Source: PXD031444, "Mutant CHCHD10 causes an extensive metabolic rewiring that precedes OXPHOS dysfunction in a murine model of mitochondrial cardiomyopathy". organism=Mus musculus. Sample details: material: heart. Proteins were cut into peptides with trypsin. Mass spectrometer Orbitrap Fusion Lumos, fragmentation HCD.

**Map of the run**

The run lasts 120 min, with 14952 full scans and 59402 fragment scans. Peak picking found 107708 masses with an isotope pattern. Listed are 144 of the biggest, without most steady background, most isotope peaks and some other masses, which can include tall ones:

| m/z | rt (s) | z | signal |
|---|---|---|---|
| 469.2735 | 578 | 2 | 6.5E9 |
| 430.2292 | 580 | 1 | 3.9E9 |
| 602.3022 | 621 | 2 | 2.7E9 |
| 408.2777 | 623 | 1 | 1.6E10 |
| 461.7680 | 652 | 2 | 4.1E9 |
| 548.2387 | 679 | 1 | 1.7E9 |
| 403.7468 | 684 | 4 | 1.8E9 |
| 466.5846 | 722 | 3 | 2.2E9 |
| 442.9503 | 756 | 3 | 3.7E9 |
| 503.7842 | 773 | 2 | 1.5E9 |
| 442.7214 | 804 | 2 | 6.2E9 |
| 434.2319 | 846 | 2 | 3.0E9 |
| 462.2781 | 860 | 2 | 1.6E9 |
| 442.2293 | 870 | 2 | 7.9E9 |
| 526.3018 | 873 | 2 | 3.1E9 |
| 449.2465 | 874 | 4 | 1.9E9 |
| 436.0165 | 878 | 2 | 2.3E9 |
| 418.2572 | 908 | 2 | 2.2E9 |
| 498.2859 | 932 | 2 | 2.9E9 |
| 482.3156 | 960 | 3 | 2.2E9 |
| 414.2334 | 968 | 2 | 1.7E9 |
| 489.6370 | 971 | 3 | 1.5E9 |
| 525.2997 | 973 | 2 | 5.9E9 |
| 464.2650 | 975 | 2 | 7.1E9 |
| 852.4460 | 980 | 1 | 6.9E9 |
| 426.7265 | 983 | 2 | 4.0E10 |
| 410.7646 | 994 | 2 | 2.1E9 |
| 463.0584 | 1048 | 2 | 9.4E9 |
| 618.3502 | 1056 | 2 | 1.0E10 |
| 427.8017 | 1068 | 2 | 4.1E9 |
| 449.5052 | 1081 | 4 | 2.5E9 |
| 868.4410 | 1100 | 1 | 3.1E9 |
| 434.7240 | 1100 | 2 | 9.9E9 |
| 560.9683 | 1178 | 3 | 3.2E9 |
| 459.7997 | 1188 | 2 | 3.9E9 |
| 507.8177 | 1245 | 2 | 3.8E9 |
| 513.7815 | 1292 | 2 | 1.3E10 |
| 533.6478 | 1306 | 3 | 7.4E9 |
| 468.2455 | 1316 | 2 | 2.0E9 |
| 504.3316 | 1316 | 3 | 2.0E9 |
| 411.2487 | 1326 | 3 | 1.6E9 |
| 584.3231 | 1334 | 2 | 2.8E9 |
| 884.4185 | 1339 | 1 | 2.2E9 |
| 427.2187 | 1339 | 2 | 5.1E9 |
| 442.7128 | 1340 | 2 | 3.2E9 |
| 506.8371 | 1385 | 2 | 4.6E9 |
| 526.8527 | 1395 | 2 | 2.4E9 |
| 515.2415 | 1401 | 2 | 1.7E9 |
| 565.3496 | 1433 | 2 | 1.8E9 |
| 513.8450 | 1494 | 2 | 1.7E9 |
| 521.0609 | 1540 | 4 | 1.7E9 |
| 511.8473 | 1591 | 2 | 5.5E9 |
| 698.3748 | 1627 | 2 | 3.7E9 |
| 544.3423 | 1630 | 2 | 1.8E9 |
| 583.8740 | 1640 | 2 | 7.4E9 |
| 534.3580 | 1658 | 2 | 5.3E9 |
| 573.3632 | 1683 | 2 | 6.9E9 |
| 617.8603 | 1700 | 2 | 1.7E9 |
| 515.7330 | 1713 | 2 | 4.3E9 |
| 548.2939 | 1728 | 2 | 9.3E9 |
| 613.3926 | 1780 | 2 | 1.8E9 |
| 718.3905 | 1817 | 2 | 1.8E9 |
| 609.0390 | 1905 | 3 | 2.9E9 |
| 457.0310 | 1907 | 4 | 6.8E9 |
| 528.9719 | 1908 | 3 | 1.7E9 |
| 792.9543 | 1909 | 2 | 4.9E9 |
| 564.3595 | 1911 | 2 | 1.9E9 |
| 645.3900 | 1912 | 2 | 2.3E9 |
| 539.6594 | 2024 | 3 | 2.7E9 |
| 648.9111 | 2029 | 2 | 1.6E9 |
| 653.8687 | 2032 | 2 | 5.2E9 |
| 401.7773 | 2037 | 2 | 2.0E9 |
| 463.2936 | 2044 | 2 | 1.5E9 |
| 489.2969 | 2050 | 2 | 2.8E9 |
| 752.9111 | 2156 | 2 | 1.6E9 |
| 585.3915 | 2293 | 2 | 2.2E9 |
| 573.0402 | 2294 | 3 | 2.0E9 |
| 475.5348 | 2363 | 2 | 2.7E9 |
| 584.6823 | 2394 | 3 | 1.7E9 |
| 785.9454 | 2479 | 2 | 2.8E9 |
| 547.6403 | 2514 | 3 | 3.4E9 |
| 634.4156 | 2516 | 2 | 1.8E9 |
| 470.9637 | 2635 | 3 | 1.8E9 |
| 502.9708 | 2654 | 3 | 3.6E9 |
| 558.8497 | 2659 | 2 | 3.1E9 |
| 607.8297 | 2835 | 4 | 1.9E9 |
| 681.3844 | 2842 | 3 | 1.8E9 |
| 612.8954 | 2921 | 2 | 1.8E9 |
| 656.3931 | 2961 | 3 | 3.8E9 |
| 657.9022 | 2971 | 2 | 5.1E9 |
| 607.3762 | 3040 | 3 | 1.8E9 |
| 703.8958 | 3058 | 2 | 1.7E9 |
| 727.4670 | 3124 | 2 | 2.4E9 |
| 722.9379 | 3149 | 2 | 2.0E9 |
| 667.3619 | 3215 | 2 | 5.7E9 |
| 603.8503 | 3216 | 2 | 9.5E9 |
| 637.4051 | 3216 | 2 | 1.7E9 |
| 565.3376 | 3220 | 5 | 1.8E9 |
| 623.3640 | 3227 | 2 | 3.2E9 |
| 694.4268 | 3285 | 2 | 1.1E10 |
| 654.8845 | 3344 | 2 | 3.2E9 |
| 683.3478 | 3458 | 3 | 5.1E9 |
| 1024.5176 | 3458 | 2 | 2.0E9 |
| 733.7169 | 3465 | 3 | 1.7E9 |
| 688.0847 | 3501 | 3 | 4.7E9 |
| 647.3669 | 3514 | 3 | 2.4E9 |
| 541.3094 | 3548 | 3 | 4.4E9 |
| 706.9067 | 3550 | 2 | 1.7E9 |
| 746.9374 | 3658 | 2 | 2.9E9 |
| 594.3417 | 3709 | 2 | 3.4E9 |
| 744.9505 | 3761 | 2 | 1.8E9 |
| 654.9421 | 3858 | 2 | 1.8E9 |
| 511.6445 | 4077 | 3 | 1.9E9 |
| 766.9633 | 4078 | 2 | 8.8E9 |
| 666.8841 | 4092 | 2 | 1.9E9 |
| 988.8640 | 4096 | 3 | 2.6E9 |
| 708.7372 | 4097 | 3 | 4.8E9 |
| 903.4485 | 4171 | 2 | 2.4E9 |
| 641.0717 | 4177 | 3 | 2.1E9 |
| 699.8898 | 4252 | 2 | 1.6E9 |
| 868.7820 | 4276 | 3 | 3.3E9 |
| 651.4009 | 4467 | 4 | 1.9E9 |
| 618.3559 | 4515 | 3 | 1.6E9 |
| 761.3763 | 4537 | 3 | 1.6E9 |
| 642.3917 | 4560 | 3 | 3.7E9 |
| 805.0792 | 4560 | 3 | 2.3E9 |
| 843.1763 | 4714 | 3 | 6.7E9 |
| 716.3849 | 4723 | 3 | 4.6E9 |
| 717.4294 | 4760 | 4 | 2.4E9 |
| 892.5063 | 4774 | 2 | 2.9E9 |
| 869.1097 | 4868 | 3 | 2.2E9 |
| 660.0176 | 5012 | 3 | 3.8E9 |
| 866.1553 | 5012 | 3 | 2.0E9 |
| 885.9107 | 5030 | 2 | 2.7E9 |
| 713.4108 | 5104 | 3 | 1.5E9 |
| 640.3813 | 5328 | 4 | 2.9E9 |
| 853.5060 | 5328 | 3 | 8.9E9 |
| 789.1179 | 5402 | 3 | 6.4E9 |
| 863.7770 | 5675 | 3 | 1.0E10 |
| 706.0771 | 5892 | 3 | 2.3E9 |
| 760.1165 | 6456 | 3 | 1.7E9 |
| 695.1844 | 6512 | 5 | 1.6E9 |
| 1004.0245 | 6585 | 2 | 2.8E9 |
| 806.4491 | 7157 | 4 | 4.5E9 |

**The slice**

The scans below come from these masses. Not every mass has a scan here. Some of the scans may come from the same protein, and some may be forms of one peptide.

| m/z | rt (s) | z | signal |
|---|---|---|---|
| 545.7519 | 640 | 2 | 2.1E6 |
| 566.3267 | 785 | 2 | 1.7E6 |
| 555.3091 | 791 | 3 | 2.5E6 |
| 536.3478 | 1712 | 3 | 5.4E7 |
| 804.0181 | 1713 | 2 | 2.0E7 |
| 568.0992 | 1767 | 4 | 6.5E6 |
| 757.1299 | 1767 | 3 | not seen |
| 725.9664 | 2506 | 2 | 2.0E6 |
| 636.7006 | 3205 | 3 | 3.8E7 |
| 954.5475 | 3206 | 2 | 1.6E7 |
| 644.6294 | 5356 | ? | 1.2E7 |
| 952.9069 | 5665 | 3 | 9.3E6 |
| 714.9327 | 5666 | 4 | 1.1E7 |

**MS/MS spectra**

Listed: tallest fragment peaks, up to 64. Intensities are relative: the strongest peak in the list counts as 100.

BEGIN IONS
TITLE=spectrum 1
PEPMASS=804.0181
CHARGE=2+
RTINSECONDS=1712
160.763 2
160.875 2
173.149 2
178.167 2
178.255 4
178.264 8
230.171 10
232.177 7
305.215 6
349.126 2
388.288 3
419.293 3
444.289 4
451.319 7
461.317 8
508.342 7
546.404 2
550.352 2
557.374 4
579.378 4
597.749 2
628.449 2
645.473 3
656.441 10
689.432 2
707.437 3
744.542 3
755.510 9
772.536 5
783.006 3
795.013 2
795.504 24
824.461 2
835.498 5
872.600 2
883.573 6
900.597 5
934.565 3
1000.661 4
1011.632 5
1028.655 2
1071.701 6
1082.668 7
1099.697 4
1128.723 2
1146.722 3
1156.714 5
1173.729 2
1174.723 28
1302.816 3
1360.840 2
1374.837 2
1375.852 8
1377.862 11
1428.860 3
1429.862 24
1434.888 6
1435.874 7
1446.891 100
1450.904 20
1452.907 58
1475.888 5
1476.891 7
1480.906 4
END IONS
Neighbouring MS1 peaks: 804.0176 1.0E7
Candidates:
1. (+304.21)-RLVVQQAGK(+304.21) - 0.99
Protein: Obscurin (Obscn, A2AAJ9)
Ions assigned:
305.22: tag ion
451.32: y1+
461.32: b1+
508.34: y2+
546.40: a2+
550.35: b7++
557.37: b2-NH3+
579.38: y3+
645.47: a3+
656.44: b3-NH3+
689.43: y4-H2O+
707.44: y4+
744.54: a4+
755.51: b4-NH3+
772.54: b4+
795.01: prec-H2O++
795.50: prec-NH3++
835.50: y5+
872.60: a5+
883.57: b5-NH3+
900.60: b5+
934.57: y6+
1000.66: a6+
1011.63: b6-NH3+
1028.66: b6+
1071.70: a7+
1082.67: b7-NH3+
1099.70: b7+
1128.72: a8+
1146.72: y8+
1156.71: b8+

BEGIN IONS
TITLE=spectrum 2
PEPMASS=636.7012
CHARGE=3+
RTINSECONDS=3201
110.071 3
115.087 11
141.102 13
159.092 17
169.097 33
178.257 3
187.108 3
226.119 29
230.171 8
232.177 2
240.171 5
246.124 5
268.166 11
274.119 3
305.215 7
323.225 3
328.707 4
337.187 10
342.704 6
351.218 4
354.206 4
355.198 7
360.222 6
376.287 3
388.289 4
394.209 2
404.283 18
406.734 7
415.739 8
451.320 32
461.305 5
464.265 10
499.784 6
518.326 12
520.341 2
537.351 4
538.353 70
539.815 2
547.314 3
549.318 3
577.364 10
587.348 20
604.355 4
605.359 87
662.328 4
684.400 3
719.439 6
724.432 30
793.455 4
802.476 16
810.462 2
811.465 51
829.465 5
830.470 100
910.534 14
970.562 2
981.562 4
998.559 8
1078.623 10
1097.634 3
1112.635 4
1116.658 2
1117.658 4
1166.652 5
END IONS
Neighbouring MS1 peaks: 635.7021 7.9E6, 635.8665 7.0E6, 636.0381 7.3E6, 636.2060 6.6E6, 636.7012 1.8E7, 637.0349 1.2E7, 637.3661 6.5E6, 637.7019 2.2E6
Candidates:
1. (+304.21)-VGGSPQPAVSWSK(+304.21) - 0.99
Protein: Obscurin (Obscn, A2AAJ9)
Ions assigned:
141.10: int. PA-CO
159.09: immonium W
169.10: int. PA
187.11: int. VS
226.12: int. PQ
246.12: int. SW-CO
268.17: int. PAV
274.12: int. SW
305.22: tag ion
354.21: y3-NH3++
355.20: int. PAVS
376.29: a1+
394.21: int. PQPA
404.28: b1+
451.32: y1+
461.31: b2+
518.33: b3+
520.34: y2-H2O+
538.35: y2+
539.82: y7++
577.36: a4+
587.35: b4-H2O+
605.36: b4+
684.40: b5-H2O+
724.43: y3+
793.46: y4-H2O+
802.48: a6+
811.47: y4+
830.47: b6+
910.53: y5+
970.56: a8+
981.56: y6+
998.56: b8+
1078.62: y7+
1097.63: b9+
1166.65: b10-H2O+

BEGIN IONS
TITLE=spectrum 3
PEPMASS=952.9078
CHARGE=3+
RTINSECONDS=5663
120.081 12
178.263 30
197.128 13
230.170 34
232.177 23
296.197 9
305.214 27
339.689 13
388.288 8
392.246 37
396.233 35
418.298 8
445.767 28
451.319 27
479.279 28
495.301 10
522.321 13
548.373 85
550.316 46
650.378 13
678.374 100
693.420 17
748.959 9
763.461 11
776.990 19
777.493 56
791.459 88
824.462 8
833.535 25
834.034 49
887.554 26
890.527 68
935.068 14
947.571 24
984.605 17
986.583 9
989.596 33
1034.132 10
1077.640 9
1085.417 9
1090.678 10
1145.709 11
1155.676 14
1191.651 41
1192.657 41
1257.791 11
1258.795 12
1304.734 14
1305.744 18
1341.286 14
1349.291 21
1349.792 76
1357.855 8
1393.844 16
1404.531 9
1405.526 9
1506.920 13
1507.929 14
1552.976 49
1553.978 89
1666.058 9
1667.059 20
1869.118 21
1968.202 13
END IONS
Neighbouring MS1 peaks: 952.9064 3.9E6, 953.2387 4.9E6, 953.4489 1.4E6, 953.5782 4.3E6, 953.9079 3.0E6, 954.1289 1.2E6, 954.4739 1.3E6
Candidates:
1. (+304.21)-SSAQLVVSDIPVVLTRPLEPK(+304.21) - 0.99
Protein: Obscurin (Obscn, A2AAJ9)
Ions assigned:
197.13: int. PV
296.20: int. PVV
305.21: tag ion
392.25: b1+
451.32: y1+
479.28: b2+
548.37: y2+
550.32: b3+
650.38: a4+
678.37: b4+
763.46: a5+
776.99: y11++
791.46: b5+
833.54: y12++
834.03: y12++ isotope
887.55: y5+
890.53: b6+
989.60: b7+
1191.65: b9+
1192.66: b9+ isotope
1257.79: y8+
1258.80: y8+ isotope
1304.73: b10+
1305.74: b10+ isotope
1552.98: y11+
1553.98: y11+ isotope
1666.06: y12+

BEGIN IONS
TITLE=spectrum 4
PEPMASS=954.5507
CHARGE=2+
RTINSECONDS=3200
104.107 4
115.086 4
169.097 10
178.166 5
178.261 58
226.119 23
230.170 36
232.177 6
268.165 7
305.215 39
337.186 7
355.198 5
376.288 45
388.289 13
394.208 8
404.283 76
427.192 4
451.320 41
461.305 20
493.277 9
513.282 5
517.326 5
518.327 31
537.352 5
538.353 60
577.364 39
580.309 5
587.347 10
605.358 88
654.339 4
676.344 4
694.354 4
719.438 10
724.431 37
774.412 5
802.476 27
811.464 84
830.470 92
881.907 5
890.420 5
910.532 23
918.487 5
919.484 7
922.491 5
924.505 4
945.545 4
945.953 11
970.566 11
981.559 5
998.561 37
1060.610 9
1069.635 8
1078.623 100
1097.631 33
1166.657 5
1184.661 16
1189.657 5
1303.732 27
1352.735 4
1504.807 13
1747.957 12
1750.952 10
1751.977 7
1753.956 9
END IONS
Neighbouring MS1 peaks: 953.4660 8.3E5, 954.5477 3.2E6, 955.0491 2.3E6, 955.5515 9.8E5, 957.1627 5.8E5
The same neutral mass as scan 2, at another charge and at about the same time. The peaks in common include scan 2's b8+, b9+, y1+, y2+, y3+, y4+, y5+ and y7+.
Candidates:
1. (+304.21)-VGGSPQPAVSWSK(+304.21) - 0.99
Protein: Obscurin (Obscn, A2AAJ9)
Ions assigned:
169.10: int. PA
226.12: int. PQ
268.17: int. PAV
305.22: tag ion
355.20: int. PAVS
376.29: a1+
394.21: int. PQPA
404.28: b1+
451.32: y1+
461.31: b2+
493.28: int. PQPAV
518.33: b3+
538.35: y2+
577.36: a4+
580.31: int. PQPAVS
587.35: b4-H2O+
605.36: b4+
724.43: y3+
802.48: a6+
811.46: y4+
830.47: b6+
910.53: y5+
945.55: prec-H2O++
970.57: a8+
998.56: b8+
1060.61: y7-H2O+
1069.64: a9+
1078.62: y7+
1097.63: b9+
1166.66: b10-H2O+
1184.66: b10+
1189.66: y8-NH3+
1303.73: y9+
1352.74: b11-H2O+
1504.81: y12+

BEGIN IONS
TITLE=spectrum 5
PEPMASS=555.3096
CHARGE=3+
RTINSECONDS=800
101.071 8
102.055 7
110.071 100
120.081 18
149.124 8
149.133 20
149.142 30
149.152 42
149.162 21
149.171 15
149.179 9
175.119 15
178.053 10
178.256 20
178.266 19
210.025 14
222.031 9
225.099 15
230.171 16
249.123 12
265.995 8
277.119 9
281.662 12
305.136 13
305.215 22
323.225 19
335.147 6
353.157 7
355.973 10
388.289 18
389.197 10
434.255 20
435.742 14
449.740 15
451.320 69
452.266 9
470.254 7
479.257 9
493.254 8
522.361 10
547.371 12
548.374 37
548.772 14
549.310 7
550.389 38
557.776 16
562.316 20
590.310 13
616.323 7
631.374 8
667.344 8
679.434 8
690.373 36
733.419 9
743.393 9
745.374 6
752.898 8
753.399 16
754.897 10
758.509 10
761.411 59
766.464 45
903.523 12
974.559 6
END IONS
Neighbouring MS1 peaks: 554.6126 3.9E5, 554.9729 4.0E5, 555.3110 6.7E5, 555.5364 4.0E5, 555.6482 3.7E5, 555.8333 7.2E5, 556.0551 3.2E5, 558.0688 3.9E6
Candidates:
1. (+304.21)-EQQAHSEVK(+304.21) - 0.90
Protein: Obscurin (Obscn, A2AAJ9)
Ions assigned:
101.07: immonium Q
102.06: immonium E
110.07: immonium H
225.10: int. HS
305.22: tag ion
434.26: b1+
449.74: b5++
451.32: y1+
452.27: y5++
493.25: b6++
548.77: b7-H2O++
549.31: prec-H2O+++
550.39: y2+
557.78: b7++
562.32: b2+
679.43: y3+
690.37: b3+
733.42: a4+
743.39: b4-H2O+
761.41: b4+
766.46: y4+
903.52: y5+
974.56: y6+

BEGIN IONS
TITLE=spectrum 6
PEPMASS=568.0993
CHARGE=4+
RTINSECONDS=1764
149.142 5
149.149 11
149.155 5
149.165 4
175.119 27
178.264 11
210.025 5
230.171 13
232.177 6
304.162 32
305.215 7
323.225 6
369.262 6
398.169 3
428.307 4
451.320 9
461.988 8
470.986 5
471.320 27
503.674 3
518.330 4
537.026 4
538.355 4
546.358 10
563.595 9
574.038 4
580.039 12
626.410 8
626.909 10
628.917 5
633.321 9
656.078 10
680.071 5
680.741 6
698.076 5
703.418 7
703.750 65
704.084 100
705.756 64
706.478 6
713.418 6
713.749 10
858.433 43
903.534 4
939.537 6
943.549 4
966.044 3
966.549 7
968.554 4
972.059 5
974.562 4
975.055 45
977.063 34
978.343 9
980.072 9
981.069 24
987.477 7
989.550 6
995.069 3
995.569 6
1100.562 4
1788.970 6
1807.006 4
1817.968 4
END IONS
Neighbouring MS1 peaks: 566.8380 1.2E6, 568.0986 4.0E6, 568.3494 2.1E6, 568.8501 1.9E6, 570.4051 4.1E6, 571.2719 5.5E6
Candidates:
1. (+304.21)-K(+304.21)K(+304.21)LEPQTVEER - 0.99
Protein: Obscurin (Obscn, A2AAJ9)
Ions assigned:
175.12: y1+
304.16: y2+
305.22: tag ion
369.26: b1++
428.31: b3+++
471.32: b4+++
503.67: b5+++
546.36: b6+++
563.60: prec-H2O++++
580.04: b7+++
633.32: y5+
656.08: b9+++
706.48: b4++
858.43: y7+
987.48: y8+
1100.56: y9+

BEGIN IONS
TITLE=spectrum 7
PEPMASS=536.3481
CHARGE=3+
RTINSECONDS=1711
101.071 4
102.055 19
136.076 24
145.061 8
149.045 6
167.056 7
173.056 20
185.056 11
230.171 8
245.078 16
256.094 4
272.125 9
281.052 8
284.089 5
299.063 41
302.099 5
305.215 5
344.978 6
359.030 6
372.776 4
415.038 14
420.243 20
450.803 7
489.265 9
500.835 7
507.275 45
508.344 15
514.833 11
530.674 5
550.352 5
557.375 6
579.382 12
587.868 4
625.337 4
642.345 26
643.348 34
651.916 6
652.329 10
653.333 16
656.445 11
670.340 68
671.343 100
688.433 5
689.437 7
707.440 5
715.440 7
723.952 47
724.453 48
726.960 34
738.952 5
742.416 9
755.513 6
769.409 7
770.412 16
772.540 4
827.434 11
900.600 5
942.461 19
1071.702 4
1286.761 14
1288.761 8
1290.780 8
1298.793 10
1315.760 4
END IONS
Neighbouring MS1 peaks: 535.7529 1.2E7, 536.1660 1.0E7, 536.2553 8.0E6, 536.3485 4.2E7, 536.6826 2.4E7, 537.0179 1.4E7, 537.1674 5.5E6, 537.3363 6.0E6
Same neutral mass as scan 1, at another charge and at about the same time. The peaks in common include scan 1's b4+, b5+, b7++, y2+, y3+ and y4+.
Candidates:
1. (+304.21)-RLVVQQAGK(+304.21) - 0.90
Protein: Obscurin (Obscn, A2AAJ9)
Ions assigned:
101.07: immonium Q
305.22: tag ion
450.80: b5++
508.34: y2+
514.83: b6++
530.67: prec-NH3+++
550.35: b7++
557.38: b2-NH3+
579.38: y3+
656.45: b3-NH3+
707.44: y4+
755.51: b4-NH3+
772.54: b4+
900.60: b5+

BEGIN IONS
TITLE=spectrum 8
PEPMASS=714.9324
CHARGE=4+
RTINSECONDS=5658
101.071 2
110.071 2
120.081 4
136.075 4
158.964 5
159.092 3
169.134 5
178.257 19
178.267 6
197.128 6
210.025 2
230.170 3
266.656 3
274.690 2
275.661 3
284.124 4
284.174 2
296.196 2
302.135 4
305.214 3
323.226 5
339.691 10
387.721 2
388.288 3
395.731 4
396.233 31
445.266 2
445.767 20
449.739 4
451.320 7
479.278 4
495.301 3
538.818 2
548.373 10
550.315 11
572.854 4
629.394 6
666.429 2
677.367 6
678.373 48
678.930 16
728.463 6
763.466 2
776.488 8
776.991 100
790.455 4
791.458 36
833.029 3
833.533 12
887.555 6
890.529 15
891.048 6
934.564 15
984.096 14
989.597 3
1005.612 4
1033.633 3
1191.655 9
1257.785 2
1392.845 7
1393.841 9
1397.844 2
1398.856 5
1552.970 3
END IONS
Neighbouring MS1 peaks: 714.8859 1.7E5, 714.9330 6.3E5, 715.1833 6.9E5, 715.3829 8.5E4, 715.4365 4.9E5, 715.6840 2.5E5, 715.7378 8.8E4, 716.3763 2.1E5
The same neutral mass as scan 3, in a different charge state and at about the same time. Shared peaks include scan 3's b9+, y1+, y2+, y5+, y8+, y11+, y11++ and y12++.
Candidates:
1. (+304.21)-SSAQLVVSDIPVVLTRPLEPK(+304.21) - 0.99
Protein: Obscurin (Obscn, A2AAJ9)
Ions assigned:
101.07: immonium Q
169.13: int. PV-CO
197.13: int. PV
274.69: y2++
284.12: int. VSD-H2O
296.20: int. PVV
302.14: int. VSD
305.21: tag ion
451.32: y1+
479.28: b2+
548.37: y2+
550.32: b3+
572.85: y7++
629.39: y8++
666.43: int. PVVLTR
678.37: b4+
678.93: y9++
728.46: y10++
763.47: a5+
776.99: y11++
791.46: b5+
833.53: y12++
887.56: y5+
890.53: b6+
891.05: y13++
934.56: y14++
984.10: y15++
989.60: b7+
1033.63: y16++
1191.66: b9+
1257.79: y8+
1552.97: y11+

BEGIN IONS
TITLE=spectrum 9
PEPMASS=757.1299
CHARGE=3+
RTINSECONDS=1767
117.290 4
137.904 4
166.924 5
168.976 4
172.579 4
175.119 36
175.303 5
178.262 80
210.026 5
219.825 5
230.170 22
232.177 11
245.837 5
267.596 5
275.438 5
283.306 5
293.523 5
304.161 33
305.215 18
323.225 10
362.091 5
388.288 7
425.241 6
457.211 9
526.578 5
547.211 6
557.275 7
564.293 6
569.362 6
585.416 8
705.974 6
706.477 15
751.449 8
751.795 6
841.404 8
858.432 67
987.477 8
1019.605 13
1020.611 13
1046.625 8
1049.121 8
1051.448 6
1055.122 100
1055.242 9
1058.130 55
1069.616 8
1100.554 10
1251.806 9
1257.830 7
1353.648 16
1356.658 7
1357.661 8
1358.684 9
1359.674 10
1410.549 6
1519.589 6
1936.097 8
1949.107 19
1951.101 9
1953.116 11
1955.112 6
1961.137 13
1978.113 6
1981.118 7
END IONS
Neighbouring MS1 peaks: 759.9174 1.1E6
The same neutral mass as scan 6, in a different charge state and at about the same time. Shared peaks include scan 6's b4++, y1+, y2+, y7+, y8+ and y9+.
Candidates:
1. (+304.21)-K(+304.21)K(+304.21)LEPQTVEER - 0.99
Protein: Obscurin (Obscn, A2AAJ9)
Ions assigned:
175.12: y1+
304.16: y2+
305.22: tag ion
585.42: b2++
706.48: b4++
751.45: prec-NH3+++
841.40: y7-NH3+
858.43: y7+
987.48: y8+
1100.55: y9+

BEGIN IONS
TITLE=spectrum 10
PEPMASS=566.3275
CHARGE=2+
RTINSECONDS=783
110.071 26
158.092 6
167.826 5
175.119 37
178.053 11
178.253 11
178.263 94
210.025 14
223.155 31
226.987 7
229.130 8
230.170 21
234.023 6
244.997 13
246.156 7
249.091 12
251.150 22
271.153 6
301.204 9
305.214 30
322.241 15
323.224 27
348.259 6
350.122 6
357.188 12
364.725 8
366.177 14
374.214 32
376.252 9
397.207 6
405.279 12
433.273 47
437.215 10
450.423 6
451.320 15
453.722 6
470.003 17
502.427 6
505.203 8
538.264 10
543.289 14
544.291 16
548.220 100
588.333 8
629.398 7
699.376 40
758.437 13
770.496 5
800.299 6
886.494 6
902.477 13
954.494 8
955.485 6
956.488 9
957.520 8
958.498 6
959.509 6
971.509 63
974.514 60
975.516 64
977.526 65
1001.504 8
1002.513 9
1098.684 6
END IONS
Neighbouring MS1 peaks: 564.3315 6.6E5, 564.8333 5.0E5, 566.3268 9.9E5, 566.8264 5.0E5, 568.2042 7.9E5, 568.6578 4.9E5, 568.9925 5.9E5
Candidates:
1. (+304.21)-QPVEAGAR - 0.98
Protein: Obscurin (Obscn, A2AAJ9)
Ions assigned:
158.09: y1-NH3+
175.12: y1+
229.13: y2-NH3+
246.16: y2+
305.21: tag ion
357.19: y4-NH3+
374.21: y4+
405.28: a1+
433.27: b1+
629.40: b3+
699.38: y7+
758.44: b4+
886.49: b6+

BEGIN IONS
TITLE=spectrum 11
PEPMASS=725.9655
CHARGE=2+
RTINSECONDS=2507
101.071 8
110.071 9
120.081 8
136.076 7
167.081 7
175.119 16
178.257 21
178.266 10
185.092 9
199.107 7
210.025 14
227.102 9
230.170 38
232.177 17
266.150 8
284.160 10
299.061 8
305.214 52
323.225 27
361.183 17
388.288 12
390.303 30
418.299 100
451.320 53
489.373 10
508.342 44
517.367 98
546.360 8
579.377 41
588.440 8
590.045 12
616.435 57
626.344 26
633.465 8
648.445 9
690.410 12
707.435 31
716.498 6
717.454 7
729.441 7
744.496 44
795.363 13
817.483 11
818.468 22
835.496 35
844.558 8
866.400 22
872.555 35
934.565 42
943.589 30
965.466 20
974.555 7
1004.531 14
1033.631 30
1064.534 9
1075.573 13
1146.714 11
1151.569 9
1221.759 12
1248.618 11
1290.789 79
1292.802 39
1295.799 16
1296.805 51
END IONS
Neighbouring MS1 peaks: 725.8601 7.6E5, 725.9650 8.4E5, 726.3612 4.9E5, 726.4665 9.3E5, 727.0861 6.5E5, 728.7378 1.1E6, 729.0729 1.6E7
Against scan 1, this peptide measures about 156.11 Da lighter. Recurring here: that scan's y1+, y2+, y3+, y4+, y5+ and y6+. Moved by the same mass: scan 1's b4+ to 616.44 (b3+ here), b5+ to 744.50 (b4+ here), b6+ to 872.56 (b5+ here), b7+ to 943.59 (b6+ here).
Candidates:
1. (+304.21)-LVVQQAGK(+304.21) - 0.99
Protein: Obscurin (Obscn, A2AAJ9)
Ions assigned:
101.07: immonium Q
305.21: tag ion
390.30: a1+
418.30: b1+
451.32: y1+
489.37: a2+
508.34: y2+
517.37: b2+
579.38: y3+
588.44: a3+
616.44: b3+
690.41: y4-NH3+
707.44: y4+
716.50: a4+
717.45: prec-NH3++
744.50: b4+
818.47: y5-NH3+
835.50: y5+
844.56: a5+
872.56: b5+
934.57: y6+
943.59: b6+
1033.63: y7+

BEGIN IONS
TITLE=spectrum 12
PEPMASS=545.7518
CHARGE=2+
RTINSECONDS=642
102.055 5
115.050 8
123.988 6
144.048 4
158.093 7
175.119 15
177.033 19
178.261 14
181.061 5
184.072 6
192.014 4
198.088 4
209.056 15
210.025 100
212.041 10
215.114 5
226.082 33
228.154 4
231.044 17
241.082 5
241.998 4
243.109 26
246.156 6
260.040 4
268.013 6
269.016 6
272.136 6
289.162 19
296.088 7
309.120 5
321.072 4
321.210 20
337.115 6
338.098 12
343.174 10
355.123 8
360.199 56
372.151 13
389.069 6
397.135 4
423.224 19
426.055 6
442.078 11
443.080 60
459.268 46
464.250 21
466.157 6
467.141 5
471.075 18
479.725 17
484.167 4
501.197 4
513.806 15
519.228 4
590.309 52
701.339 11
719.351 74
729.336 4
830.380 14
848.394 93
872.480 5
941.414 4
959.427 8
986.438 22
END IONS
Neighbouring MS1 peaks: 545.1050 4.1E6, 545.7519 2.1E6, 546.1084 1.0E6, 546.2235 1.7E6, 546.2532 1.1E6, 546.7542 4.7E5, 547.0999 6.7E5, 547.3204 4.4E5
Candidates:
1. NQEEMVAGGR - 0.99
Protein: Obscurin (Obscn, A2AAJ9)
Ions assigned:
102.06: immonium E
115.05: int. GG
158.09: y1-NH3+
175.12: y1+
215.11: a2+
226.08: b2-NH3+
243.11: b2+
272.14: y3-NH3+
289.16: y3+
343.17: y4-NH3+
355.12: b3-NH3+
360.20: y4+
372.15: b3+
459.27: y5+
479.73: y9-H2O++
484.17: b4-NH3+
501.20: b4+
590.31: y6+
701.34: y7-H2O+
719.35: y7+
830.38: y8-H2O+
848.39: y8+
959.43: y9-NH3+

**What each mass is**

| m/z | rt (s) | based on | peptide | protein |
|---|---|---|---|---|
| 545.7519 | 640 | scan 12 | NQEEMVAGGR | Obscn |
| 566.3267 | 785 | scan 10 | (+304.21)-QPVEAGAR | Obscn |
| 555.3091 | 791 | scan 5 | (+304.21)-EQQAHSEVK(+304.21) | Obscn |
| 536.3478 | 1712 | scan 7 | (+304.21)-RLVVQQAGK(+304.21) | Obscn |
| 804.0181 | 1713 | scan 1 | (+304.21)-RLVVQQAGK(+304.21) | Obscn |
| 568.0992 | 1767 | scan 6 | (+304.21)-K(+304.21)K(+304.21)LEPQTVEER | Obscn |
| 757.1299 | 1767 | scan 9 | (+304.21)-K(+304.21)K(+304.21)LEPQTVEER | Obscn |
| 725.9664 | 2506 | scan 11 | (+304.21)-LVVQQAGK(+304.21) | Obscn |
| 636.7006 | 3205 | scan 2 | (+304.21)-VGGSPQPAVSWSK(+304.21) | Obscn |
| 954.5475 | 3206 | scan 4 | (+304.21)-VGGSPQPAVSWSK(+304.21) | Obscn |
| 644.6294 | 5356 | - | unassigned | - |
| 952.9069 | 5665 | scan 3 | (+304.21)-SSAQLVVSDIPVVLTRPLEPK(+304.21) | Obscn |
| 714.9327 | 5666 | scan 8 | (+304.21)-SSAQLVVSDIPVVLTRPLEPK(+304.21) | Obscn |

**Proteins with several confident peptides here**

- Scans 1, 2, 3, 4, 5, 6, 7, 8, 9, 10, 11 and 12: 8 peptides of Obscurin (Obscn, A2AAJ9). These scans cover residues 47-54, 132-144, 454-463, 919-927, 1326-1334, 2425-2435 and 2890-2910 of its 8886 residues.